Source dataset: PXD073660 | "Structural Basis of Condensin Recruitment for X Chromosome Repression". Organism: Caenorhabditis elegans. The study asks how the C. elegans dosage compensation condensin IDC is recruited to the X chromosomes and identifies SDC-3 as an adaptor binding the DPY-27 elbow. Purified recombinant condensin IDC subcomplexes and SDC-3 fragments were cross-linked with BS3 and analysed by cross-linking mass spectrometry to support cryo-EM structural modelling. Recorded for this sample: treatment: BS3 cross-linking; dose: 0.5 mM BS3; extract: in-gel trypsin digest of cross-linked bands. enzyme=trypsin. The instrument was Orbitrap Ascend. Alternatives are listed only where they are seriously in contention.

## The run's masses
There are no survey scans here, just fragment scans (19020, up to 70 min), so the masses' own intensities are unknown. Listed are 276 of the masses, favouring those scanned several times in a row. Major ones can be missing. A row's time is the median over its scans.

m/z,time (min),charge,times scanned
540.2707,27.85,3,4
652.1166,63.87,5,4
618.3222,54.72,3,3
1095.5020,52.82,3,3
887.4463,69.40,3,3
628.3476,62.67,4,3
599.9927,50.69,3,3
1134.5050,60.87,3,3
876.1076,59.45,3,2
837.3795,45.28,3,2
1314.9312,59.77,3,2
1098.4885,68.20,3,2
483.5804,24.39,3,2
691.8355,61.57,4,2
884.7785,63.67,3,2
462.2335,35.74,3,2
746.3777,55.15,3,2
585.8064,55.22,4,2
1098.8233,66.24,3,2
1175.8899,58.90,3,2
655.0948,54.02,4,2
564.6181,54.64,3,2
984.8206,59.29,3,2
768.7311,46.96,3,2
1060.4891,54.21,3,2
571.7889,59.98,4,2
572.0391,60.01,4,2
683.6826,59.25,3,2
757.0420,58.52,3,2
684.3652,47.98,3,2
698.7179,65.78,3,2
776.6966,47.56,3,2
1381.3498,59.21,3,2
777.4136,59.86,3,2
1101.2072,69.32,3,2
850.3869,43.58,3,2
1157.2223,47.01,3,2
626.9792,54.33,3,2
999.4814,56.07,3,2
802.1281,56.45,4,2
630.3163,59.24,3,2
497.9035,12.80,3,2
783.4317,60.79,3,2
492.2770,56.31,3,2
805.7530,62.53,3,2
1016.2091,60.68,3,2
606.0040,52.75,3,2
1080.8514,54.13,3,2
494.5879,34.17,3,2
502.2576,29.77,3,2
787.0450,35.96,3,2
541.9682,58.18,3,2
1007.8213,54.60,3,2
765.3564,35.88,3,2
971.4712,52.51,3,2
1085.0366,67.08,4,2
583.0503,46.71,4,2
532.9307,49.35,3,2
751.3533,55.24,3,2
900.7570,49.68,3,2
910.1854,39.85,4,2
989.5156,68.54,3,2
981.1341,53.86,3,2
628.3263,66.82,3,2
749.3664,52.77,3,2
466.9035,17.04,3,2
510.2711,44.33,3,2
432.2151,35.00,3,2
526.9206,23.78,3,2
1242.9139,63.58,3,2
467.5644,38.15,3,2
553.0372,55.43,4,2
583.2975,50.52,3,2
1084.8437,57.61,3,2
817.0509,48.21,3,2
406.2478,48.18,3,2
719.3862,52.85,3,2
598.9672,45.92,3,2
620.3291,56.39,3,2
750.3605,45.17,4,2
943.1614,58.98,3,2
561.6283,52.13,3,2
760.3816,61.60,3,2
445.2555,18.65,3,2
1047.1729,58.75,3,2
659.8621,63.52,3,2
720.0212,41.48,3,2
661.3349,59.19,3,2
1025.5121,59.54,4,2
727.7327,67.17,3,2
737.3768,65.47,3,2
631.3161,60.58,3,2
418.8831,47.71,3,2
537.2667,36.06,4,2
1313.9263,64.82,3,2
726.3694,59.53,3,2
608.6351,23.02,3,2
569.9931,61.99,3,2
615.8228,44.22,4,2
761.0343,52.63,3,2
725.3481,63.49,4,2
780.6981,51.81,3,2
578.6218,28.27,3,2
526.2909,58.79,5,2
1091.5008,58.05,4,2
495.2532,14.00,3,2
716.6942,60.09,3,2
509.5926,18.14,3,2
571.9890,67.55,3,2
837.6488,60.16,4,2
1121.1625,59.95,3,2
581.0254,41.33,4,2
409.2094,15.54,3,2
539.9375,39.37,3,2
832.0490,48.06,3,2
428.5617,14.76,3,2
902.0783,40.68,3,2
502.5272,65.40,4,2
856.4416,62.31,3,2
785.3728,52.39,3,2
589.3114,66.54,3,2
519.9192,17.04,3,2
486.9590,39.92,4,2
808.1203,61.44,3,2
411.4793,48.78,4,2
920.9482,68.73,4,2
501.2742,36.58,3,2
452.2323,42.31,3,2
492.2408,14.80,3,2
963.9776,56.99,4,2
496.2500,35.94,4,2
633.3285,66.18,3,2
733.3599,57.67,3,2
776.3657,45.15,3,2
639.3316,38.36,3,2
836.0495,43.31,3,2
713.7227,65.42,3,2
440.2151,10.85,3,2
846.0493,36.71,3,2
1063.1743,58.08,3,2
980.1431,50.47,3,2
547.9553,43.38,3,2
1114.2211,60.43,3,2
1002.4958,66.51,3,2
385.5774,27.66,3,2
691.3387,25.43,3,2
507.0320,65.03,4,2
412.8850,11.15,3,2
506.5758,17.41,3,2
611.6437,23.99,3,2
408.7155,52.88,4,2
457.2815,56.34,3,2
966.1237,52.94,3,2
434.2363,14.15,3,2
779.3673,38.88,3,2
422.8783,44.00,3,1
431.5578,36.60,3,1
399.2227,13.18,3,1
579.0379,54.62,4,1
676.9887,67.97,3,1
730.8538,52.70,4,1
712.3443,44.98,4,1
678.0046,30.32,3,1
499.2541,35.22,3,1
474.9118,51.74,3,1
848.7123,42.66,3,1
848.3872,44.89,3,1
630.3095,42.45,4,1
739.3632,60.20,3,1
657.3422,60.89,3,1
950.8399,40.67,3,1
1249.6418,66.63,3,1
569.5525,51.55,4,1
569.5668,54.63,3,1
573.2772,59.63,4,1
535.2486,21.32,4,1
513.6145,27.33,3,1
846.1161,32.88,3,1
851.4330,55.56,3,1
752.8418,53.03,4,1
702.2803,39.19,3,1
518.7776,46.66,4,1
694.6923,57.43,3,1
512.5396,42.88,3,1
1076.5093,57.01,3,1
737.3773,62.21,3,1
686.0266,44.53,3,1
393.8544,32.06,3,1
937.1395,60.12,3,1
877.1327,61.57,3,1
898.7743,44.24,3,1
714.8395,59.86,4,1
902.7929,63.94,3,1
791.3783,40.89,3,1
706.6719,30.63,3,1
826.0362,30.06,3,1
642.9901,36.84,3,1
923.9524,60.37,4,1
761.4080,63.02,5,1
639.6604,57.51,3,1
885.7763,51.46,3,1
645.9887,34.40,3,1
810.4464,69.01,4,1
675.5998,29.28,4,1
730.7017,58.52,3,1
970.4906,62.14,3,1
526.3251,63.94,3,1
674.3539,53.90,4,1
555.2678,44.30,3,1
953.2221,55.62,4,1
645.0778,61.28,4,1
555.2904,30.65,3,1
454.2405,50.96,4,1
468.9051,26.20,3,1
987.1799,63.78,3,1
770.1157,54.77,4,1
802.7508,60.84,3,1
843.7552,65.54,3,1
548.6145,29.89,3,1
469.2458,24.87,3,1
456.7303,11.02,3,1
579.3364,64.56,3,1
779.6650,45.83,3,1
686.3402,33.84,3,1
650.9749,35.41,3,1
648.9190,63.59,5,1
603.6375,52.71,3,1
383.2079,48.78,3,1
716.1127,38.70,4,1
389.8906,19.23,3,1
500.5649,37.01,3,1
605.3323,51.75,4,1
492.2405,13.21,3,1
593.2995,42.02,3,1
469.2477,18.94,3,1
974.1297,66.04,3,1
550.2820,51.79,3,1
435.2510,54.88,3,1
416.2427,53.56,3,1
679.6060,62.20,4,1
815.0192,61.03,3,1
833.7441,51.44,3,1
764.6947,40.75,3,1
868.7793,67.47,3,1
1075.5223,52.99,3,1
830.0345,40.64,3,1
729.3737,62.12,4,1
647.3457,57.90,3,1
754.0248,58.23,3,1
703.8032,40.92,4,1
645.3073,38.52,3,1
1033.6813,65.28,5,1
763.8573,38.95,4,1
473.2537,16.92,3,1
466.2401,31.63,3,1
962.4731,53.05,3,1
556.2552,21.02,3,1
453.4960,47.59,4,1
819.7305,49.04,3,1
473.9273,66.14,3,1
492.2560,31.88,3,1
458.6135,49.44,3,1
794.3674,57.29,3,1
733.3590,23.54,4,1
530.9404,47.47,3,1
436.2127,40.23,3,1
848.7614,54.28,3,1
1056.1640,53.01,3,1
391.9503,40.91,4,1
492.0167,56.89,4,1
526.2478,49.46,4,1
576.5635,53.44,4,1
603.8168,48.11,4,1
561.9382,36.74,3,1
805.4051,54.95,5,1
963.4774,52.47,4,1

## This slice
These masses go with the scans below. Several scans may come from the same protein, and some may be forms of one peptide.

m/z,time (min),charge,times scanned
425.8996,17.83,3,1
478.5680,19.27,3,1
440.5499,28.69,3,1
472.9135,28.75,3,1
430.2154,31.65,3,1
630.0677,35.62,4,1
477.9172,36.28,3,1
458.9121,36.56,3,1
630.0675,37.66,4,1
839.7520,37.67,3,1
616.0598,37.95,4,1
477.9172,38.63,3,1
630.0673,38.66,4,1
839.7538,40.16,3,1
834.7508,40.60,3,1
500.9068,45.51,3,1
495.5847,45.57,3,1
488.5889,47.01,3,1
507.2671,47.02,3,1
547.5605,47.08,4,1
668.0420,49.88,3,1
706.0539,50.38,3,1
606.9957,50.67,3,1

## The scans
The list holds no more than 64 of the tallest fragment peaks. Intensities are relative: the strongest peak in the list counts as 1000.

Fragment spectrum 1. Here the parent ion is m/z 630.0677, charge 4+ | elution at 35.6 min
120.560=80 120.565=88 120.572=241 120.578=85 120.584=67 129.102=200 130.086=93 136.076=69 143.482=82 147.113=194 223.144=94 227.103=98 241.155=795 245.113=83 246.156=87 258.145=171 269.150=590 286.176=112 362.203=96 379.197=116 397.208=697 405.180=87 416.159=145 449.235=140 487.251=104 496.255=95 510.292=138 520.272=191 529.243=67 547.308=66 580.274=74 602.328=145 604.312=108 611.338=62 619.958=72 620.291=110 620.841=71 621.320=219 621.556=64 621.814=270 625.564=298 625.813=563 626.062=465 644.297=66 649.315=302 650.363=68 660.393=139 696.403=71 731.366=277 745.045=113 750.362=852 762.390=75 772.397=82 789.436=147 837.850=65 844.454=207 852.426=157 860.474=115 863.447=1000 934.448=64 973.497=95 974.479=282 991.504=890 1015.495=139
Fragment ions:
* 147.113 = y1 +K
* 547.308 = y5
* 660.393 = y6 +I
* 789.436 = y7 +E
* 860.474 = y8 +A
* 934.448 = y16^2
* 650.363 = b5
* 644.297 = b10^2
* 619.958 = b15^3
* 129.102 = y1-18
* 130.086 = y1-17
* 397.208 = b3-17
* 625.564 = parent-18^4
* 625.813 = parent-17^4
* 136.076 = imm(Y)
* 620.291 = b15^3 M+1
* 626.062 = parent-17^4 M+1
Sequence: DLK[+57.0215]VHSEEYEKNQAEIEATVK
Assignment confidence: 0.15
Runners-up: DLKVH[+57.0215]SEEYEKNQAEIEATVK, probability 0.15; D[+57.0215]LKVHSEEYEKNQAEIEATVK, probability 0.05
Too few site-determining ions to place the modification firmly.

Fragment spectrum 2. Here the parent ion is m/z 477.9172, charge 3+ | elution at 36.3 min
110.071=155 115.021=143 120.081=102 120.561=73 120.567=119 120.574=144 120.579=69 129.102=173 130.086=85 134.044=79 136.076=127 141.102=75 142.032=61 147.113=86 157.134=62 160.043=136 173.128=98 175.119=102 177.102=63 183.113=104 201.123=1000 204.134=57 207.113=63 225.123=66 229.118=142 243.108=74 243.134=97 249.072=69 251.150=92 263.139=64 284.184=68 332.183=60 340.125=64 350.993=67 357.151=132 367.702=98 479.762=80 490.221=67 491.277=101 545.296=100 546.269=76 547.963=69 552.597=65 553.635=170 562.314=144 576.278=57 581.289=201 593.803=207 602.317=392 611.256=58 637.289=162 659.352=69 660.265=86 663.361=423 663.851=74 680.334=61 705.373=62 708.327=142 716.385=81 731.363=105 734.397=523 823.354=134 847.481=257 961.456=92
Fragment ions:
* 147.113 = y1 +K
* 491.277 = y3 +M[+57.0215]R
* 562.314 = y4 +A
* 663.361 = y5 +T
* 332.183 = y5^2
* 734.397 = y6 +A
* 367.702 = y6^2
* 847.481 = y7 +L
* 545.296 = y9^2 +NQ
* 602.317 = y10^2 +N
* 229.118 = b2 +DL
* 129.102 = y1-18
* 130.086 = y1-17
* 716.385 = y6-18
* 479.762 = y8-17^2
* 593.803 = y10-17^2
* 680.334 = b6-18
* 201.123 = a2
* 243.108 = NQ internal
* 357.151 = NNQ internal
Sequence: DLNNQLATAM[+57.0215]RK
Assignment confidence: 0.70
Runners-up: none found

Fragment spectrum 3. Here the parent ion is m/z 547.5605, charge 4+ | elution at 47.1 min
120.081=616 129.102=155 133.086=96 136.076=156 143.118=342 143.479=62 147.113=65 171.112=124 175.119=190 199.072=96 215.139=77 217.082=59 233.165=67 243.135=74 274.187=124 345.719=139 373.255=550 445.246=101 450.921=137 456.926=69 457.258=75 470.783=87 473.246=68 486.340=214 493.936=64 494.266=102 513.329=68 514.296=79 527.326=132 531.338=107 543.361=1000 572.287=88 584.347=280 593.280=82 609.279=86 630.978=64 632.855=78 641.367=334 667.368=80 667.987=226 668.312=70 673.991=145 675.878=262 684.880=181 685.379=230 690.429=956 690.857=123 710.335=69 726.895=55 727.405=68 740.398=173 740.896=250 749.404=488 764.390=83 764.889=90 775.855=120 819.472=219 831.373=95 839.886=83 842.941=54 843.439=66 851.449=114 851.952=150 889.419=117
Fragment ions:
* 175.119 = y1 +R
* 274.187 = y2 +V
* 373.255 = y3 +V
* 486.340 = y4 +I
* 543.361 = y5 +G
* 690.429 = y6 +F
* 345.719 = y6^2
* 819.472 = y7 +E
* 470.783 = b8^2
* 527.326 = b9^2 +I
* 584.347 = b10^2 +N
* 641.367 = b11^2 +N
* 684.880 = b12^2 +S
* 456.926 = b12^3
* 749.404 = b13^2 +E
* 851.449 = b15^2 +FG
* 445.246 = y8-17^2
* 632.855 = b11-17^2
* 675.878 = b12-18^2
* 740.398 = b13-18^2
* 740.896 = b13-17^2
* 842.941 = b15-17^2
* 143.118 = GI-28 internal
* 171.112 = GI internal
* 199.072 = SE-18 internal
* 217.082 = SE internal
* 514.296 = QVK[+57.0215]T internal
* 120.081 = imm(F)
* 457.258 = b12^3 M+1
* 685.379 = b12^2 M+1
* 843.439 = b15-17^2 M+1
* 851.952 = b15^2 M+1
Sequence: KLAQVK[+57.0215]TNINNSEFGIVVR
Assignment confidence: 0.55
Runners-up: [+57.0215]-KLAQVKTNINNSEFGIVVR, probability 0.10
Too few site-determining ions to place the modification firmly.

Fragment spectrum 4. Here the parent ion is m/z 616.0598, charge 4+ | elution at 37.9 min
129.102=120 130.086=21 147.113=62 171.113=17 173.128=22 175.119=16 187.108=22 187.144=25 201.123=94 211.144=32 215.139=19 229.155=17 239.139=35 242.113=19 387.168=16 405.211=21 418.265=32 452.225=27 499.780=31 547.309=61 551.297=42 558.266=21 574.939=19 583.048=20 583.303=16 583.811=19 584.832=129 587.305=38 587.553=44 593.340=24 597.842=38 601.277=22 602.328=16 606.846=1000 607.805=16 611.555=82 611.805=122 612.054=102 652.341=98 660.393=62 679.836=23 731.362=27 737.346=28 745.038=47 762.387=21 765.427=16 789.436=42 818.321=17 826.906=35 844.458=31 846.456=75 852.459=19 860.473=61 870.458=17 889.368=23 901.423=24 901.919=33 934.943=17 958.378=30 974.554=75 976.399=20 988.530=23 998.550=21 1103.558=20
Fragment ions:
* 147.113 = y1 +K
* 418.265 = y4 +ATV
* 547.309 = y5 +E
* 660.393 = y6 +I
* 789.436 = y7 +E
* 860.473 = y8 +A
* 988.530 = y9 +Q
* 1103.558 = y10 +N[+0.9840]
* 762.387 = y13^2 +YEK
* 826.906 = y14^2 +E
* 934.943 = y16^2 +SE
* 745.038 = y19^3 +KVH
* 587.305 = y20^4 +L
* 593.340 = b5
* 405.211 = b7^2 +SE
* 679.836 = b11^2
* 737.346 = b12^2 +N[+0.9840]
* 558.266 = b14^3 +QA
* 901.423 = b15^2 +E
* 601.277 = b15^3
* 129.102 = y1-18
* 130.086 = y1-17
* 229.155 = y2-17
* 201.123 = a2
* 611.555 = parent-18^4
* 611.805 = parent-17^4
* 587.553 = y20^4 M+1
* 612.054 = parent-17^4 M+1
* 901.919 = b15^2 M+1
Sequence: DLKVHSEEYEKN[+0.9840]QAEIEATVK
Assignment confidence: 0.95
Runners-up: none found

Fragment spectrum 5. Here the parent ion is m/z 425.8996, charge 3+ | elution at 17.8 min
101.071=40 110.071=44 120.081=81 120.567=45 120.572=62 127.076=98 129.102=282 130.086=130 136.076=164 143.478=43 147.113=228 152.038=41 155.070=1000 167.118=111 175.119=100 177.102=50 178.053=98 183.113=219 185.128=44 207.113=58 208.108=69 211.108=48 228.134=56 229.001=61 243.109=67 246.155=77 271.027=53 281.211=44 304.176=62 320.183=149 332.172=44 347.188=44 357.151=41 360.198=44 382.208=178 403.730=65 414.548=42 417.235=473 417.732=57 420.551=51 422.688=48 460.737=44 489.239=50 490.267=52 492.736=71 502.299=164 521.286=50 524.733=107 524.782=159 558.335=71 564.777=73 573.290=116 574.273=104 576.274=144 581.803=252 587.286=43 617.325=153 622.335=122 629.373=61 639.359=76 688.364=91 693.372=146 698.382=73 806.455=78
Fragment ions:
* 147.113 = y1 +K
* 521.286 = y4 +AM[+15.9949]R
* 622.335 = y5 +T
* 693.372 = y6 +A
* 347.188 = y6^2
* 806.455 = y7 +L
* 403.730 = y7^2
* 524.782 = y9^2 +NQ
* 581.803 = y10^2 +N
* 228.134 = b2 +LN
* 129.102 = y1-18
* 130.086 = y1-17
* 558.335 = y5-64
* 629.373 = y6-64
* 573.290 = y10-17^2
* 211.108 = b2-17
* 357.151 = NNQ internal
* 101.071 = imm(Q)
Sequence: LNNQLATAM[+15.9949]RK
Assignment confidence: 0.99
Runners-up: none found

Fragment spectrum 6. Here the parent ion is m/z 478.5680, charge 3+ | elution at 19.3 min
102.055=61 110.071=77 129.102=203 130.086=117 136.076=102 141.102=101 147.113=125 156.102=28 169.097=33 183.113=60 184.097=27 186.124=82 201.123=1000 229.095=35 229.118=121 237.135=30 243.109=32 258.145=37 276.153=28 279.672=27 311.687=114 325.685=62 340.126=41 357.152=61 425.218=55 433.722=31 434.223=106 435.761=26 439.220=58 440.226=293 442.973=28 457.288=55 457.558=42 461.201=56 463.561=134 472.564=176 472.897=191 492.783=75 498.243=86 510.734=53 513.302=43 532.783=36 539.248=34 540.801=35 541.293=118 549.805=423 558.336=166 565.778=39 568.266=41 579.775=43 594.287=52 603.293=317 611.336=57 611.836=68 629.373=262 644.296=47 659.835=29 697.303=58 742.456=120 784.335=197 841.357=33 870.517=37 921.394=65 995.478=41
Fragment ions:
* 147.113 = y1 +K
* 276.153 = y2 +E
* 439.220 = y3 +Y
* 568.266 = y4 +E
* 697.303 = y5 +E
* 784.335 = y6 +S
* 921.394 = y7 +H
* 461.201 = y7^2
* 510.734 = y8^2 +V
* 603.293 = y9^2 +K[+57.0215]
* 659.835 = y10^2 +L
* 440.226 = y10^3
* 229.118 = b2 +DL
* 513.302 = b4 +K[+57.0215]V
* 325.685 = b5^2 +H
* 433.722 = b7^2 +SE
* 995.478 = b8 +E
* 498.243 = b8^2
* 579.775 = b9^2 +Y
* 644.296 = b10^2 +E
* 129.102 = y1-18
* 130.086 = y1-17
* 258.145 = y2-18
* 594.287 = y9-18^2
* 201.123 = a2
* 472.564 = parent-18^3
* 472.897 = parent-17^3
* 237.135 = VH internal
* 102.055 = imm(E)
* 110.071 = imm(H)
* 136.076 = imm(Y)
Sequence: DLK[+57.0215]VHSEEYEK
Assignment confidence: 0.75
Runners-up: none found

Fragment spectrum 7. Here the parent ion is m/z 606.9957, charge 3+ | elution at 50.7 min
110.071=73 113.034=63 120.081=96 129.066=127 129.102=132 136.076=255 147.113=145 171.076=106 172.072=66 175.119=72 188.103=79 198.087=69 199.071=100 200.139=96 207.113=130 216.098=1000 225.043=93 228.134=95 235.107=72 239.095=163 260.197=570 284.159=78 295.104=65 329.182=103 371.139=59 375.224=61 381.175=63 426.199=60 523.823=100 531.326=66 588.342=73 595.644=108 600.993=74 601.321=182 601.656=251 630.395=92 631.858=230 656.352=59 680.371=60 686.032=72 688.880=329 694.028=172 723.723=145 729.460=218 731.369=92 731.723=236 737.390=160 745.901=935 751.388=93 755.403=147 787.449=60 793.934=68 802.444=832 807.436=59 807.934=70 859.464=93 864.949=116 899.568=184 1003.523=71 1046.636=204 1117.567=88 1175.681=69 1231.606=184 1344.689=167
Fragment ions:
* 147.113 = y1 +K
* 260.197 = y2 +L
* 375.224 = y3 +D
* 531.326 = y4 +R
* 630.395 = y5 +V
* 729.460 = y6 +V
* 899.568 = y8 +GI
* 1046.636 = y9 +F
* 523.823 = y9^2
* 1175.681 = y10 +E
* 588.342 = y10^2
* 631.858 = y11^2 +S
* 688.880 = y12^2 +N
* 745.901 = y13^2 +N
* 802.444 = y14^2 +I
* 859.464 = y15^2 +N
* 216.098 = b2 +TN
* 329.182 = b3 +I
* 129.102 = y1-18
* 680.371 = y12-17^2
* 737.390 = y13-17^2
* 793.934 = y14-17^2
* 198.087 = b2-18
* 199.071 = b2-17
* 426.199 = b4-17
* 188.103 = a2
* 600.993 = parent-18^3
* 601.321 = parent-17^3
* 200.139 = NI-28 internal
* 228.134 = NI internal
* 120.081 = imm(F)
* 601.656 = parent-17^3 M+1
Sequence: TNINNSEFGIVVRDLK
Assignment confidence: 0.99
Runners-up: none found

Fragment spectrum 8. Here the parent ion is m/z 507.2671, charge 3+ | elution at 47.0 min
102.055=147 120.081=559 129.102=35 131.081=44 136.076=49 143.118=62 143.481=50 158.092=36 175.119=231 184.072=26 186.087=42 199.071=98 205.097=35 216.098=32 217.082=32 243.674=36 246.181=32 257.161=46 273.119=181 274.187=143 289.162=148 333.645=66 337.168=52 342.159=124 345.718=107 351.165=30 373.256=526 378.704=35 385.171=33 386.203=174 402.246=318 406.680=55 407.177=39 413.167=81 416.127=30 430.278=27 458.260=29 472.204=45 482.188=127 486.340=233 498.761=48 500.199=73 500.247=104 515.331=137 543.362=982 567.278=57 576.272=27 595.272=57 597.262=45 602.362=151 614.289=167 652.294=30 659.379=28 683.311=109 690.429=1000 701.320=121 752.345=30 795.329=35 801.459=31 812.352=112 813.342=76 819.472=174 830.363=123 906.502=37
Fragment ions:
* 175.119 = y1 +R
* 274.187 = y2 +V
* 373.256 = y3 +V
* 486.340 = y4 +I
* 243.674 = y4^2
* 543.362 = y5 +G
* 690.429 = y6 +F
* 345.718 = y6^2
* 819.472 = y7 +E
* 906.502 = y8 +S
* 273.119 = b2 +[+57.0215]-TN
* 386.203 = b3 +I
* 500.247 = b4 +N
* 614.289 = b5 +N
* 701.320 = b6 +S
* 830.363 = b7 +E
* 158.092 = y1-17
* 257.161 = y2-17
* 801.459 = y7-18
* 597.262 = b5-17
* 683.311 = b6-18
* 812.352 = b7-18
* 813.342 = b7-17
* 131.081 = a1
* 199.071 = SE-18 internal
* 205.097 = FG internal
* 217.082 = SE internal
* 102.055 = imm(E)
* 120.081 = imm(F)
Sequence: [+57.0215]-TNINNSEFGIVVR
Assignment confidence: 0.70
Runners-up: none found

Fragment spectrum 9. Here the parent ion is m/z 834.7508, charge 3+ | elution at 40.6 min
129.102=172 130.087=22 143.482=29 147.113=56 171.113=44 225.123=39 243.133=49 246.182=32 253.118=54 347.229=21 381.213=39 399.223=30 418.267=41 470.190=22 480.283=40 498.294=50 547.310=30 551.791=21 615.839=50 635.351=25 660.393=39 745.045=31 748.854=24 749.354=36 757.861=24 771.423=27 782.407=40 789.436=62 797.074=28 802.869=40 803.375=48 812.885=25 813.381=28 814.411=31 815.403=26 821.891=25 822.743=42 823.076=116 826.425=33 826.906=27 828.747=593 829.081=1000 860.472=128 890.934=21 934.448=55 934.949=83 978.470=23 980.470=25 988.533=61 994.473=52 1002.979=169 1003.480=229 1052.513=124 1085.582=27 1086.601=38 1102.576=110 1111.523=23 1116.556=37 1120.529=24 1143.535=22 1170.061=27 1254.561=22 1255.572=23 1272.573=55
Relative to scan 4, this peptide measures about 41.02 Da heavier. Recurring here: that scan's y1, y4, y5, y6, y7, y8 and y9. Moved by the same mass, divided by the ion's charge: scan 4's b12^2 to 757.861.
Fragment ions:
* 147.113 = y1 +K
* 246.182 = y2 +V
* 347.229 = y3 +T
* 418.267 = y4 +A
* 547.310 = y5 +E
* 660.393 = y6 +I
* 789.436 = y7 +E
* 860.472 = y8 +A
* 988.533 = y9 +Q
* 1102.576 = y10 +N
* 551.791 = y10^2
* 615.839 = y11^2 +K
* 890.934 = y15^2
* 934.448 = y16^2 +S
* 1002.979 = y17^2 +H
* 1052.513 = y18^2 +V
* 1116.556 = y19^2 +K
* 782.407 = y20^3 +L
* 399.223 = b3 +[+42.0106]-DLK
* 498.294 = b4 +V
* 635.351 = b5 +H
* 980.470 = b8 +SEE
* 1143.535 = b9 +Y
* 1272.573 = b10 +E
* 757.861 = b12^2 +KN
* 821.891 = b13^2 +Q
* 978.470 = b16^2 +AEI
* 129.102 = y1-18
* 130.087 = y1-17
* 771.423 = y7-18
* 994.473 = y17-17^2
* 253.118 = b2-18
* 381.213 = b3-18
* 480.283 = b4-18
* 1254.561 = b10-18
* 748.854 = b12-18^2
* 749.354 = b12-17^2
* 812.885 = b13-18^2
* 813.381 = b13-17^2
* 1120.529 = b19-17^2
* 1170.061 = b20-17^2
* 243.133 = a2
* 828.747 = parent-18^3
* 829.081 = parent-17^3
* 934.949 = y16^2 M+1
* 1003.480 = y17^2 M+1
* 1255.572 = b10-18 M+1
Sequence: [+42.0106]-DLKVHSEEYEKNQAEIEATVK
Assignment confidence: 0.75
Runners-up: none found

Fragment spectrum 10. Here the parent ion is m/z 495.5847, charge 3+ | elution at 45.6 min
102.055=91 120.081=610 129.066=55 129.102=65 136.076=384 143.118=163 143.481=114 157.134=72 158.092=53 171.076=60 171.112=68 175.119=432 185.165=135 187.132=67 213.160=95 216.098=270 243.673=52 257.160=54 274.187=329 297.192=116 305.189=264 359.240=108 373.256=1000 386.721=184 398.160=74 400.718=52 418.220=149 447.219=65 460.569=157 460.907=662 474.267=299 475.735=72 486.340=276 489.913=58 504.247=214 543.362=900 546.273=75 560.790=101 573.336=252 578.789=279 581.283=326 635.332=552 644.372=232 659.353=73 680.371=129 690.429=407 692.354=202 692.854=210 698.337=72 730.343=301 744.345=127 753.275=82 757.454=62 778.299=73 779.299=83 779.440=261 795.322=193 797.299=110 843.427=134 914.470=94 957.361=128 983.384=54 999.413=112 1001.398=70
Compared with scan 7, this peptide measures about 334.23 Da lighter. Shared peaks include that scan's b2. Moved by the same mass, divided by the ion's charge: that scan's y13^2 to 578.789 (y10^2 here), y14^2 to 635.332 (y11^2 here), y15^2 to 692.354 (y12^2 here).
Fragment ions:
* 175.119 = y1 +R
* 274.187 = y2 +V
* 373.256 = y3 +V
* 187.132 = y3^2
* 486.340 = y4 +I
* 243.673 = y4^2
* 543.362 = y5 +G
* 690.429 = y6 +F
* 578.789 = y10^2
* 635.332 = y11^2 +I
* 692.354 = y12^2 +N
* 216.098 = b2 +TN
* 795.322 = b7
* 999.413 = b9 +FG
* 158.092 = y1-17
* 257.160 = y2-17
* 778.299 = b7-17
* 489.913 = parent-17^3
* 143.118 = GI-28 internal
* 171.112 = GI internal
* 185.165 = IV-28 internal
* 213.160 = IV internal
* 120.081 = imm(F)
* 692.854 = y12^2 M+1
Sequence: TNINNSEFGIVVR, carrying a sodium ion in place of a proton (+21.982 Da) at an undetermined site
Assignment confidence: 0.90
Runners-up: none found

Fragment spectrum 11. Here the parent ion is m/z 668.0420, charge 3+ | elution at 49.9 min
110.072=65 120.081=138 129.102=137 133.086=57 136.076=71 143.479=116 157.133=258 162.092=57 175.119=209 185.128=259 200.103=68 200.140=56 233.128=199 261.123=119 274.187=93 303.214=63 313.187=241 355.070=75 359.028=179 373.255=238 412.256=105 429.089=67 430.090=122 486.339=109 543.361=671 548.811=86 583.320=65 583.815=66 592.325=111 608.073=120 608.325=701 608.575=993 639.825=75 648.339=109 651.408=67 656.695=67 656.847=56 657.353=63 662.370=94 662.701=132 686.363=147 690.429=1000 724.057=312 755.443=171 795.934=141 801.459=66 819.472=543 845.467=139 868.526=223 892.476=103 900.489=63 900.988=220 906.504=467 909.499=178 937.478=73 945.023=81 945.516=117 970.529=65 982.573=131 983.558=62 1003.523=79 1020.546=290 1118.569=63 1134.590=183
Compared with scan 10, this peptide measures about 517.37 Da heavier. The peaks in common include scan 10's y1, y2, y3, y4, y5 and y6.
Fragment ions:
* 175.119 = y1 +R
* 274.187 = y2 +V
* 373.255 = y3 +V
* 486.339 = y4 +I
* 543.361 = y5 +G
* 690.429 = y6 +F
* 819.472 = y7 +E
* 906.504 = y8 +S
* 1020.546 = y9 +N
* 1134.590 = y10 +N
* 795.934 = y14^2
* 845.467 = y15^2 +V
* 909.499 = y16^2 +Q
* 945.023 = y17^2 +A
* 185.128 = b2 +LA
* 313.187 = b3 +Q
* 412.256 = b4 +V
* 755.443 = b7 +KTN
* 868.526 = b8 +I
* 982.573 = b9 +N
* 548.811 = b10^2 +N
* 592.325 = b11^2 +S
* 656.847 = b12^2 +E
* 801.459 = y7-18
* 1003.523 = y9-17
* 900.489 = y16-18^2
* 900.988 = y16-17^2
* 583.320 = b11-18^2
* 583.815 = b11-17^2
* 648.339 = b12-17^2
* 157.133 = a2
* 662.370 = parent-17^3
* 200.103 = AQ internal
* 120.081 = imm(F)
* 657.353 = b12^2 M+1
* 662.701 = parent-17^3 M+1
* 945.516 = y17^2 M+1
Sequence: LAQVKTNINNSEFGIVVR
Assignment confidence: 0.99
Runners-up: none found

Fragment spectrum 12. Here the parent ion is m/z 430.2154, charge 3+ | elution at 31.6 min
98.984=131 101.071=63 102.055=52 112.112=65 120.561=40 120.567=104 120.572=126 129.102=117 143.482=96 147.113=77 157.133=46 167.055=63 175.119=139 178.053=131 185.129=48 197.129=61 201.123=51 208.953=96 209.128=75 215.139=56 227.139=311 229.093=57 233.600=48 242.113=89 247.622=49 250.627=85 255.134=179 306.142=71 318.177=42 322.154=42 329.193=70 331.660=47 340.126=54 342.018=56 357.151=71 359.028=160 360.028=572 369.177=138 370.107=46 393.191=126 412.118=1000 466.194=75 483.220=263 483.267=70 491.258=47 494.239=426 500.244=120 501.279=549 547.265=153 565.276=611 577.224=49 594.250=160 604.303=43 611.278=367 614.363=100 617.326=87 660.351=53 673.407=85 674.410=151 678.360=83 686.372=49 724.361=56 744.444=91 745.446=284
Fragment ions:
* 175.119 = y1 +R
* 322.154 = y2 +M[+15.9949]
* 393.191 = y3 +A
* 494.239 = y4 +T
* 247.622 = y4^2
* 565.276 = y5 +A
* 678.360 = y6 +L
* 255.134 = b2 +[+26.0157]-DL
* 369.177 = b3 +N
* 483.220 = b4 +N
* 611.278 = b5 +Q
* 724.361 = b6 +L
* 329.193 = y3-64
* 501.279 = y5-64
* 547.265 = y5-18
* 614.363 = y6-64
* 660.351 = y6-18
* 466.194 = b4-17
* 594.250 = b5-17
* 227.139 = a2
* 357.151 = NNQ internal
* 101.071 = imm(Q)
Sequence: [+26.0157]-DLNNQLATAM[+15.9949]R
Assignment confidence: 0.85
Runners-up: none found

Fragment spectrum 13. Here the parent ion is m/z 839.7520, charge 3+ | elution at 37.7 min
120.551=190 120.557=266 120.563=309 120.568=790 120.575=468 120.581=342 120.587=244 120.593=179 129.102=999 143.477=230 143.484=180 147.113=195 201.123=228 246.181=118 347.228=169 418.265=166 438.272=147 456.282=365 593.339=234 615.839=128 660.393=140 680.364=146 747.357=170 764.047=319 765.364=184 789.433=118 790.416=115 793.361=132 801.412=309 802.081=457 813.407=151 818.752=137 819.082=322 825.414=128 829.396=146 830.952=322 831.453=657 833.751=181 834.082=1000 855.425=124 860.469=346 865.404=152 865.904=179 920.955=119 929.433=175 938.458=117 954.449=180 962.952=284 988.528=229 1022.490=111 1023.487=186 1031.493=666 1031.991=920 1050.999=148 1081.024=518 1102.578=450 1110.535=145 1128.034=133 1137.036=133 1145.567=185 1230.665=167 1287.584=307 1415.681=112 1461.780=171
Against scan 4, this peptide measures about 56.02 Da heavier. Recurring here: scan 4's b5, y1, y4, y6, y7, y8 and y9. Shifted by that mass, divided by the ion's charge: that scan's b12^2 to 765.364, b15^2 to 929.433, y16^2 to 962.952.
Fragment ions:
* 147.113 = y1 +K
* 246.181 = y2 +V
* 347.228 = y3 +T
* 418.265 = y4 +A
* 660.393 = y6 +IE
* 789.433 = y7 +E
* 860.469 = y8 +A
* 988.528 = y9 +Q
* 1102.578 = y10 +N
* 1230.665 = y11 +K
* 615.839 = y11^2
* 962.952 = y16^2
* 1031.493 = y17^2 +H
* 1081.024 = y18^2 +V
* 801.412 = y20^3 +LK
* 456.282 = b4
* 593.339 = b5 +H
* 680.364 = b6 +S
* 938.458 = b8 +EE
* 1287.584 = b10 +YE[+57.0215]
* 1415.681 = b11 +K
* 765.364 = b12^2 +N
* 829.396 = b13^2 +Q
* 929.433 = b15^2 +AE
* 129.102 = y1-18
* 954.449 = y16-17^2
* 1022.490 = y17-18^2
* 438.272 = b4-18
* 1128.034 = b19-17^2
* 201.123 = a2
* 833.751 = parent-18^3
* 834.082 = parent-17^3
* 1031.991 = y17^2 M+1
Sequence: DLKVHSEEYE[+57.0215]KNQAEIEATVK
Assignment confidence: 0.70
Runners-up: none found

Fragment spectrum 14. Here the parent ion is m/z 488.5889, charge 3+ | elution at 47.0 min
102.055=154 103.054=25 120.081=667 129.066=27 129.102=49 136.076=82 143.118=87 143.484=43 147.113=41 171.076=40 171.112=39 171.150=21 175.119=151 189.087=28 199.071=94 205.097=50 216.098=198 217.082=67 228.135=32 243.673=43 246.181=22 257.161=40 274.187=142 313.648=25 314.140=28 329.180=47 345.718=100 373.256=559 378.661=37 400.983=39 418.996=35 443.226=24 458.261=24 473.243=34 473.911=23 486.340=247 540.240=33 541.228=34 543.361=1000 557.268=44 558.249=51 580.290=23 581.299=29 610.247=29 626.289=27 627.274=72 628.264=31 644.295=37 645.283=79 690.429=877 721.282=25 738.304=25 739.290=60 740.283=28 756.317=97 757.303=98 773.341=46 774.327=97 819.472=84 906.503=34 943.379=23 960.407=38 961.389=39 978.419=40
Against scan 10, the neutral mass is about 20.99 Da lighter. Recurring here: that scan's b2, y1, y2, y3, y4, y4^2, y5 and y6. Moved by the same mass: that scan's b7 to 774.327, b9 to 978.419.
Fragment ions:
* 175.119 = y1 +R
* 274.187 = y2 +V
* 373.256 = y3 +V
* 486.340 = y4 +I
* 243.673 = y4^2
* 543.361 = y5 +G
* 690.429 = y6 +F
* 345.718 = y6^2
* 819.472 = y7 +E
* 906.503 = y8 +S
* 216.098 = b2 +TN
* 329.180 = b3 +I
* 443.226 = b4 +N
* 558.249 = b5 +N[+0.9840]
* 645.283 = b6 +S
* 774.327 = b7 +E
* 978.419 = b9 +FG
* 257.161 = y2-17
* 199.071 = b2-17
* 540.240 = b5-18
* 541.228 = b5-17
* 627.274 = b6-18
* 756.317 = b7-18
* 757.303 = b7-17
* 960.407 = b9-18
* 961.389 = b9-17
* 143.118 = GI-28 internal
* 171.112 = GI internal
* 189.087 = SE-28 internal
* 205.097 = FG internal
* 217.082 = SE internal
* 228.135 = NI internal
* 102.055 = imm(E)
* 120.081 = imm(F)
Sequence: TNINN[+0.9840]SEFGIVVR
Assignment confidence: 0.85
Runners-up: TNIN[+0.9840]NSEFGIVVR, probability 0.15
Too few site-determining ions to place the modification firmly.

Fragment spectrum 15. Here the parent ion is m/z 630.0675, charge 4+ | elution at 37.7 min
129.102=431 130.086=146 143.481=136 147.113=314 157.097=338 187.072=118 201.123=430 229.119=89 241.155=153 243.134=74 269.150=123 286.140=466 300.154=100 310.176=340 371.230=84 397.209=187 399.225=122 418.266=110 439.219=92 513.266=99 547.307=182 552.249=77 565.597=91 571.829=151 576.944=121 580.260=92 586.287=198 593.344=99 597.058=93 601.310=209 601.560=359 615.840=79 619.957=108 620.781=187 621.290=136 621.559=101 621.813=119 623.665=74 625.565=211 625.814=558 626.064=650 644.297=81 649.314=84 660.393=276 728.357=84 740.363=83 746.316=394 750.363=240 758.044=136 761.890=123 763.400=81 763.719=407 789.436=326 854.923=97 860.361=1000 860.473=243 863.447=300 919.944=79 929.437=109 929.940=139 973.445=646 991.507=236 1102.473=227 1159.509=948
Compared with scan 4, this peptide measures about 56.03 Da heavier. The peaks in common include that scan's b5, y1, y4, y5, y6, y7 and y8. Moved by the same mass, divided by the ion's charge: that scan's b14^3 to 576.944, b15^2 to 929.437, b15^3 to 619.957, y14^2 to 854.923, y19^3 to 763.719.
Fragment ions:
* 147.113 = y1 +K
* 418.266 = y4 +ATV
* 547.307 = y5 +E
* 660.393 = y6 +I
* 789.436 = y7 +E
* 860.473 = y8 +A
* 615.840 = y11^2 +KNQ
* 761.890 = y13^2 +YE
* 854.923 = y14^2 +E[+57.0215]
* 763.719 = y19^3
* 601.310 = y20^4 +L
* 229.119 = b2 +DL
* 593.344 = b5 +KVH
* 644.297 = b10^2
* 576.944 = b14^3
* 929.437 = b15^2 +E
* 619.957 = b15^3
* 129.102 = y1-18
* 130.086 = y1-17
* 201.123 = a2
* 625.565 = parent-18^4
* 625.814 = parent-17^4
* 601.560 = y20^4 M+1
* 626.064 = parent-17^4 M+1
* 929.940 = b15^2 M+1
Sequence: DLKVHSEE[+57.0215]YEKNQAEIEATVK
Assignment confidence: 0.50
Runners-up: DLKVHSE[+57.0215]EYEKNQAEIEATVK, probability 0.10; D[+57.0215]LKVHSEEYEKNQAEIEATVK, probability 0.10; [+57.0215]-DLKVHSEEYEKNQAEIEATVK, probability 0.05
Too few site-determining ions to place the modification firmly.

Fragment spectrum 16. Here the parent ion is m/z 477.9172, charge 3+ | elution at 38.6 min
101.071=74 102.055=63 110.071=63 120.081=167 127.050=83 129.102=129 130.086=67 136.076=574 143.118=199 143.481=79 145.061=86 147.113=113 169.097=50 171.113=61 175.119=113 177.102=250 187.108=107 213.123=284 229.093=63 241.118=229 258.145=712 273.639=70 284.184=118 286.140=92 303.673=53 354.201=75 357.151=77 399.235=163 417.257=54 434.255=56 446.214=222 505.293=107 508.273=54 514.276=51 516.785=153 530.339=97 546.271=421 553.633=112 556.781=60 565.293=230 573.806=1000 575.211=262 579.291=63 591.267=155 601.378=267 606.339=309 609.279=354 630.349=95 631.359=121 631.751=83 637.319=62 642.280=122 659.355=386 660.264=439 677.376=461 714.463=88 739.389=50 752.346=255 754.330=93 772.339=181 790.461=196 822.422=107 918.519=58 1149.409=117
Fragment ions:
* 147.113 = y1 +K
* 434.255 = y3 +MR
* 505.293 = y4 +A
* 606.339 = y5 +T
* 303.673 = y5^2
* 677.376 = y6 +A
* 790.461 = y7 +L
* 918.519 = y8 +Q
* 516.785 = y9^2 +N
* 573.806 = y10^2 +N
* 630.349 = y11^2 +L
* 286.140 = b2 +D[+57.0215]L
* 642.280 = b5 +NNQ
* 129.102 = y1-18
* 130.086 = y1-17
* 508.273 = y9-17^2
* 565.293 = y10-17^2
* 145.061 = a1
* 258.145 = a2
* 357.151 = NNQ internal
* 101.071 = imm(Q)
Sequence: D[+57.0215]LNNQLATAMRK
Assignment confidence: 0.50
Runners-up: [+57.0215]-DLNNQLATAMRK, probability 0.40
Too few site-determining ions to place the modification firmly.

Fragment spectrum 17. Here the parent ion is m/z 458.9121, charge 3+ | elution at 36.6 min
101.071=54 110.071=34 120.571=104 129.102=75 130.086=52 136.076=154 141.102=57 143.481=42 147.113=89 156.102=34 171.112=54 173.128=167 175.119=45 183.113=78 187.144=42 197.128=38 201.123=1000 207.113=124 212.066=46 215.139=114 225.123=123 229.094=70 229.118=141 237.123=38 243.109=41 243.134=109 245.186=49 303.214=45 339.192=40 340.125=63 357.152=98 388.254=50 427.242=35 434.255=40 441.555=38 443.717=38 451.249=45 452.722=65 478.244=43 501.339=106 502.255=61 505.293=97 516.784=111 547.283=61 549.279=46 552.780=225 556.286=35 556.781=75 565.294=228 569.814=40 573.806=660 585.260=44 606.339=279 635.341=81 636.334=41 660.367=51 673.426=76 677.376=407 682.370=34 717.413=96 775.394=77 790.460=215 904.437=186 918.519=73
Fragment ions:
* 147.113 = y1 +K
* 303.214 = y2 +R
* 434.255 = y3 +M
* 505.293 = y4 +A
* 606.339 = y5 +T
* 677.376 = y6 +A
* 339.192 = y6^2
* 790.460 = y7 +L
* 918.519 = y8 +Q
* 516.784 = y9^2 +N
* 573.806 = y10^2 +N
* 229.118 = b2 +DL
* 585.260 = b5 +NNQ
* 129.102 = y1-18
* 130.086 = y1-17
* 451.249 = y8-17^2
* 565.294 = y10-17^2
* 201.123 = a2
* 229.094 = NN internal
* 243.109 = NQ internal
* 357.152 = NNQ internal
* 101.071 = imm(Q)
Sequence: DLNNQLATAMRK
Assignment confidence: 0.99
Runners-up: none found

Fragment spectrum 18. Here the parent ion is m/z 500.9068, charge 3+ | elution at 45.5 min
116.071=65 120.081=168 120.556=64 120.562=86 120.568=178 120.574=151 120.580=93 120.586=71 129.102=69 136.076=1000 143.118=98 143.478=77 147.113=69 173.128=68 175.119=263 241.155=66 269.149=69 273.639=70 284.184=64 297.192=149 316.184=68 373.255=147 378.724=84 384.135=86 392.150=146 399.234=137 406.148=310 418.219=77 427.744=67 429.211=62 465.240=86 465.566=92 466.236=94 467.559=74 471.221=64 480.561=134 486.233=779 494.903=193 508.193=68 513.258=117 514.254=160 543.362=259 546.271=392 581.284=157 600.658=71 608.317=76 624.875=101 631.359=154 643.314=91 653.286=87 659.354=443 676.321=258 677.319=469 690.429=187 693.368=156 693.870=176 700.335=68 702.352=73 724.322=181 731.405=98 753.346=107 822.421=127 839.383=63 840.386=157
Compared with scan 10, this peptide measures about 15.97 Da heavier. Shared peaks include scan 10's y1, y3, y5 and y6. Shifted by that mass, divided by the ion's charge: scan 10's y11^2 to 643.314, y12^2 to 700.335.
Fragment ions:
* 175.119 = y1 +R
* 373.255 = y3 +VV
* 543.362 = y5 +GI
* 690.429 = y6 +F
* 429.211 = y7^2 +E[+37.9469]
* 643.314 = y11^2
* 700.335 = y12^2 +N
* 840.386 = y7-17
* 494.903 = parent-18^3
* 120.081 = imm(F)
Sequence: TNINNSEFGIVVR and a calcium ion in place of two protons (+37.947 Da), position not fixed by the fragments
Assignment confidence: 0.90
Runners-up: none found

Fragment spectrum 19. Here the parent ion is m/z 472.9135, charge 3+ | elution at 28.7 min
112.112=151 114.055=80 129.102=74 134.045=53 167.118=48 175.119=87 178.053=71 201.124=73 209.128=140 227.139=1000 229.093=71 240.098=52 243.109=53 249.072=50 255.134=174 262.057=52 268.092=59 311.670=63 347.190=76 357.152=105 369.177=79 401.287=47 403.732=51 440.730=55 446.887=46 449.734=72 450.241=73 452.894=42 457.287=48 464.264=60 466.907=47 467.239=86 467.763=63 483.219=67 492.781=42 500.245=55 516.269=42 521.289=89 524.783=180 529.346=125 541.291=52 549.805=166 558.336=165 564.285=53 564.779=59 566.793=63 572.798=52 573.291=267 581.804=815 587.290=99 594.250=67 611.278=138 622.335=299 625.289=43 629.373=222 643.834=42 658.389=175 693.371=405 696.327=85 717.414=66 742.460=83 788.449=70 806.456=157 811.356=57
Against scan 12, the neutral mass is about 128.09 Da heavier. The peaks in common include scan 12's b2, b3, b4 and b5. Shifted by that mass, divided by the ion's charge: scan 12's y3 to 521.289 (y4 here), y4 to 622.335 (y5 here), y4^2 to 311.670 (y5^2 here), y5 to 693.371 (y6 here), y6 to 806.456 (y7 here).
Fragment ions:
* 521.289 = y4
* 622.335 = y5 +T
* 311.670 = y5^2
* 693.371 = y6 +A
* 347.190 = y6^2
* 806.456 = y7 +L
* 403.732 = y7^2
* 467.763 = y8^2 +Q
* 524.783 = y9^2 +N
* 581.804 = y10^2 +N
* 255.134 = b2 +[+26.0157]-DL
* 369.177 = b3 +N
* 483.219 = b4 +N
* 611.278 = b5 +Q
* 129.102 = y1-18
* 457.287 = y4-64
* 558.336 = y5-64
* 629.373 = y6-64
* 742.460 = y7-64
* 788.449 = y7-18
* 492.781 = y9-64^2
* 516.269 = y9-17^2
* 549.805 = y10-64^2
* 572.798 = y10-18^2
* 573.291 = y10-17^2
* 594.250 = b5-17
* 114.055 = a1
* 227.139 = a2
* 466.907 = parent-18^3
* 467.239 = parent-17^3
* 229.093 = NN internal
* 243.109 = NQ internal
* 357.152 = NNQ internal
Sequence: [+26.0157]-DLNNQLATAM[+15.9949]RK
Assignment confidence: 0.85
Runners-up: none found

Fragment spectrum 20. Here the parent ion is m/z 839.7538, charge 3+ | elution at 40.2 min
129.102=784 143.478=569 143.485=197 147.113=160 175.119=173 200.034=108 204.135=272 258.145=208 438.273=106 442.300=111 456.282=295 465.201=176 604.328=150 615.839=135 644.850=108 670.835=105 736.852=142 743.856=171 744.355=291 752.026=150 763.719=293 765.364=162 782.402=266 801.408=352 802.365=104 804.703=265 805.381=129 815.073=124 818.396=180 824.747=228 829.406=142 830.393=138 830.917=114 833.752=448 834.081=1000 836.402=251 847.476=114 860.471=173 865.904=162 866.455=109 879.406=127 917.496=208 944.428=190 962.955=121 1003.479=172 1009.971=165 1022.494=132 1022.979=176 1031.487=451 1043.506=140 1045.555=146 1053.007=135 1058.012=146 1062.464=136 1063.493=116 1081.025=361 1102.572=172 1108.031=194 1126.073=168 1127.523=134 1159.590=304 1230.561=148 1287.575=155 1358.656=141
Against scan 4, this peptide measures about 56.03 Da heavier. Recurring here: that scan's y1. Moved by the same mass, divided by the ion's charge: scan 4's y10 to 1159.590, y16^2 to 962.955, y19^3 to 763.719.
Fragment ions:
* 147.113 = y1 +K
* 604.328 = y5
* 917.496 = y8 +AEI
* 1045.555 = y9 +Q
* 1159.590 = y10 +N
* 962.955 = y16^2
* 1031.487 = y17^2 +H
* 1081.025 = y18^2 +V
* 763.719 = y19^3 +K
* 801.408 = y20^3 +L
* 456.282 = b4
* 1230.561 = b10
* 1358.656 = b11 +K
* 736.852 = b12^2 +N
* 836.402 = b14^2 +QA
* 129.102 = y1-18
* 1022.494 = y17-18^2
* 1022.979 = y17-17^2
* 438.273 = b4-18
* 670.835 = b11-18^2
* 1127.523 = b19-18^2
* 833.752 = parent-18^3
* 834.081 = parent-17^3
Sequence: DLKVHSEEYEKNQAEIE[+57.0215]ATVK
Assignment confidence: 0.65
Runners-up: none found

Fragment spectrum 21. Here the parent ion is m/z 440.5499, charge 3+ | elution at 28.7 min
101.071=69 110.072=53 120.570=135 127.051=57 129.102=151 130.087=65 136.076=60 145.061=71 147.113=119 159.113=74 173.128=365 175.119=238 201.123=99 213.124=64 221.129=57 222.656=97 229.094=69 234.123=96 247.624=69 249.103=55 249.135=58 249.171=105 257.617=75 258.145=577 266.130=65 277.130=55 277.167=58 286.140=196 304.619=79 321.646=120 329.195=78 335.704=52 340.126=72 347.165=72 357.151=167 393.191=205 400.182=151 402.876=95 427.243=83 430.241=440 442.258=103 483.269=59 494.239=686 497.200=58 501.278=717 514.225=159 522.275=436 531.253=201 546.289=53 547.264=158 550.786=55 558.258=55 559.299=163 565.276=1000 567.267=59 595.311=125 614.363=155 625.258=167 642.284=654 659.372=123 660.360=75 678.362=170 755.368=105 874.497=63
Fragment ions:
* 175.119 = y1 +R
* 393.191 = y3 +AM[+15.9949]
* 494.239 = y4 +T
* 247.624 = y4^2
* 565.276 = y5 +A
* 678.362 = y6 +L
* 286.140 = b2 +[+57.0215]-DL
* 400.182 = b3 +N
* 514.225 = b4 +N
* 642.284 = b5 +Q
* 755.368 = b6 +L
* 329.195 = y3-64
* 430.241 = y4-64
* 501.278 = y5-64
* 547.264 = y5-18
* 614.363 = y6-64
* 497.200 = b4-17
* 625.258 = b5-17
* 145.061 = a1
* 258.145 = a2
* 229.094 = NN internal
* 357.151 = NNQ internal
* 101.071 = imm(Q)
Sequence: [+57.0215]-DLNNQLATAM[+15.9949]R
Assignment confidence: 0.35
Runners-up: D[+57.0215]LNNQLATAM[+15.9949]R, probability 0.35
Too few site-determining ions to place the modification firmly.

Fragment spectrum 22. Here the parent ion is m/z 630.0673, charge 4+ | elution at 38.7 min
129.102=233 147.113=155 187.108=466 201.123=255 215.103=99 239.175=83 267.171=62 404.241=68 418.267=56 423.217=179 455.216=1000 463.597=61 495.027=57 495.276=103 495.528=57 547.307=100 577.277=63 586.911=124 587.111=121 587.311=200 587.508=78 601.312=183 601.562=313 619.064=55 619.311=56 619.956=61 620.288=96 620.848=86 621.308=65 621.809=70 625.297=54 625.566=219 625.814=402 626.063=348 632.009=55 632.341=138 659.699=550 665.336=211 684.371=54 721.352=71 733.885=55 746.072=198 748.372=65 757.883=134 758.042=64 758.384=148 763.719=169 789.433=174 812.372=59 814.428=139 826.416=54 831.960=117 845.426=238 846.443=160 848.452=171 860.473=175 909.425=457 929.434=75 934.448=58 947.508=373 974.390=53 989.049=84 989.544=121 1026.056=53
Fragment ions:
* 147.113 = y1 +K
* 418.267 = y4 +ATV
* 547.307 = y5 +E
* 789.433 = y7 +EI
* 860.473 = y8 +A
* 826.416 = y14^2
* 934.448 = y16^2 +SE
* 763.719 = y19^3 +KVH[+57.0215]
* 601.312 = y20^4 +L
* 929.434 = b15^2
* 619.956 = b15^3
* 129.102 = y1-18
* 201.123 = a2
* 625.566 = parent-18^4
* 625.814 = parent-17^4
* 601.562 = y20^4 M+1
* 620.288 = b15^3 M+1
* 626.063 = parent-17^4 M+1
Sequence: DLKVH[+57.0215]SEEYEKNQAEIEATVK
Assignment confidence: 0.30
Runners-up: DLK[+57.0215]VHSEEYEKNQAEIEATVK, probability 0.25; D[+57.0215]LKVHSEEYEKNQAEIEATVK, probability 0.10; [+57.0215]-DLKVHSEEYEKNQAEIEATVK, probability 0.05
Too few site-determining ions to place the modification firmly.

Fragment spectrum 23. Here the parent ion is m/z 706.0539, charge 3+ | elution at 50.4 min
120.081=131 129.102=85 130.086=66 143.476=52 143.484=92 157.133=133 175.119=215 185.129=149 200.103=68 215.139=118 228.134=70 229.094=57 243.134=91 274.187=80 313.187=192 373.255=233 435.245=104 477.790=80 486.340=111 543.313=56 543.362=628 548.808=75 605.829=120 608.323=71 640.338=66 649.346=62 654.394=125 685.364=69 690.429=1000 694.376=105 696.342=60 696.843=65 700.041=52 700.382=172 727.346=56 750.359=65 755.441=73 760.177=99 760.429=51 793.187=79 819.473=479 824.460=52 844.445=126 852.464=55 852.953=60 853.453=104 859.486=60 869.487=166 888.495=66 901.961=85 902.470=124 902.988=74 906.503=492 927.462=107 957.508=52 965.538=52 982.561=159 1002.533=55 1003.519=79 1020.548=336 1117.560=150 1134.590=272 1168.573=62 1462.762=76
Compared with scan 11, this peptide measures about 114.04 Da heavier. Recurring here: that scan's y3, y4, y5, y6, y7, y8, y9 and y10. Shifted by that mass, divided by the ion's charge: that scan's b8 to 982.561, b10^2 to 605.829, b11^2 to 649.346, y14^2 to 852.953.
Fragment ions:
* 175.119 = y1 +R
* 274.187 = y2 +V
* 373.255 = y3 +V
* 486.340 = y4 +I
* 543.362 = y5 +G
* 690.429 = y6 +F
* 819.473 = y7 +E
* 906.503 = y8 +S
* 1020.548 = y9 +N
* 1134.590 = y10 +N
* 1462.762 = y13 +TNI
* 852.953 = y14^2 +K[+114.0317]
* 185.129 = b2 +LA
* 313.187 = b3 +Q
* 435.245 = b7^2
* 982.561 = b8 +I
* 548.808 = b9^2 +N
* 605.829 = b10^2 +N
* 649.346 = b11^2 +S
* 888.495 = y8-18
* 1002.533 = y9-18
* 1003.519 = y9-17
* 1117.560 = y10-17
* 844.445 = y14-17^2
* 957.508 = y16-18^2
* 965.538 = b8-17
* 640.338 = b11-18^2
* 157.133 = a2
* 700.041 = parent-18^3
* 700.382 = parent-17^3
* 200.103 = AQ internal
* 228.134 = QV internal
* 229.094 = NN internal
* 120.081 = imm(F)
* 853.453 = y14^2 M+1
Sequence: LAQVK[+114.0317]TNINNSEFGIVVR
Assignment confidence: 0.80
Runners-up: none found

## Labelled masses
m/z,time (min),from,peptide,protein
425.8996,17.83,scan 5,LNNQLATAM[+15.9949]RK,mix-1
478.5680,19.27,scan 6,DLK[+57.0215]VHSEEYEK (uncertain),"mix-1, if the peptide is right"
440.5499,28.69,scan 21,[+57.0215]-DLNNQLATAM[+15.9949]R (only a guess),"mix-1, if the peptide is right"
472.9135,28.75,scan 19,[+26.0157]-DLNNQLATAM[+15.9949]RK,mix-1
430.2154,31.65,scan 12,[+26.0157]-DLNNQLATAM[+15.9949]R,mix-1
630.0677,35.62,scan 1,DLK[+57.0215]VHSEEYEKNQAEIEATVK (only a guess),"mix-1, if the peptide is right"
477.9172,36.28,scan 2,DLNNQLATAM[+57.0215]RK (uncertain),"mix-1, if the peptide is right"
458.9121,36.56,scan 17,DLNNQLATAMRK,mix-1
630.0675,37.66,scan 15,DLKVHSEE[+57.0215]YEKNQAEIEATVK (uncertain),"mix-1, if the peptide is right"
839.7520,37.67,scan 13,DLKVHSEEYE[+57.0215]KNQAEIEATVK (uncertain),"mix-1, if the peptide is right"
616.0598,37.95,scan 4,DLKVHSEEYEKN[+0.9840]QAEIEATVK,mix-1
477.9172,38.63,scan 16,D[+57.0215]LNNQLATAMRK (site uncertain),mix-1
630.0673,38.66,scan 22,DLKVH[+57.0215]SEEYEKNQAEIEATVK (only a guess),"mix-1, if the peptide is right"
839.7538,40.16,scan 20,DLKVHSEEYEKNQAEIE[+57.0215]ATVK (uncertain),"mix-1, if the peptide is right"
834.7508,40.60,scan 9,[+42.0106]-DLKVHSEEYEKNQAEIEATVK (uncertain),"mix-1, if the peptide is right"
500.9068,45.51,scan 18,TNINNSEFGIVVR + a calcium ion in place of two protons (+37.947 Da) (site open),mix-1
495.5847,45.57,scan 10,"TNINNSEFGIVVR plus a sodium ion in place of a proton (+21.982 Da), site not determined",mix-1
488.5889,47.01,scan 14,TNINN[+0.9840]SEFGIVVR (site uncertain),mix-1
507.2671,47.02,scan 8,[+57.0215]-TNINNSEFGIVVR (uncertain),"mix-1, if the peptide is right"
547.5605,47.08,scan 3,KLAQVK[+57.0215]TNINNSEFGIVVR (uncertain),"mix-1, if the peptide is right"
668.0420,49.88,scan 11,LAQVKTNINNSEFGIVVR,mix-1
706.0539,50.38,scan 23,LAQVK[+114.0317]TNINNSEFGIVVR (uncertain),"mix-1, if the peptide is right"
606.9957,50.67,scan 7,TNINNSEFGIVVRDLK,mix-1

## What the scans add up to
- Scans 4, 5, 7, 10, 11, 12, 14, 16, 17, 18 and 19: 7 peptides of Mitotic chromosome and X-chromosome-associated protein mix-1 (mix-1, Q09591). These scans cover residues 729-779 of its 1244 residues. Scans 1, 2, 3, 6, 8, 9, 13, 15, 20, 21, 22 and 23 may belong here too.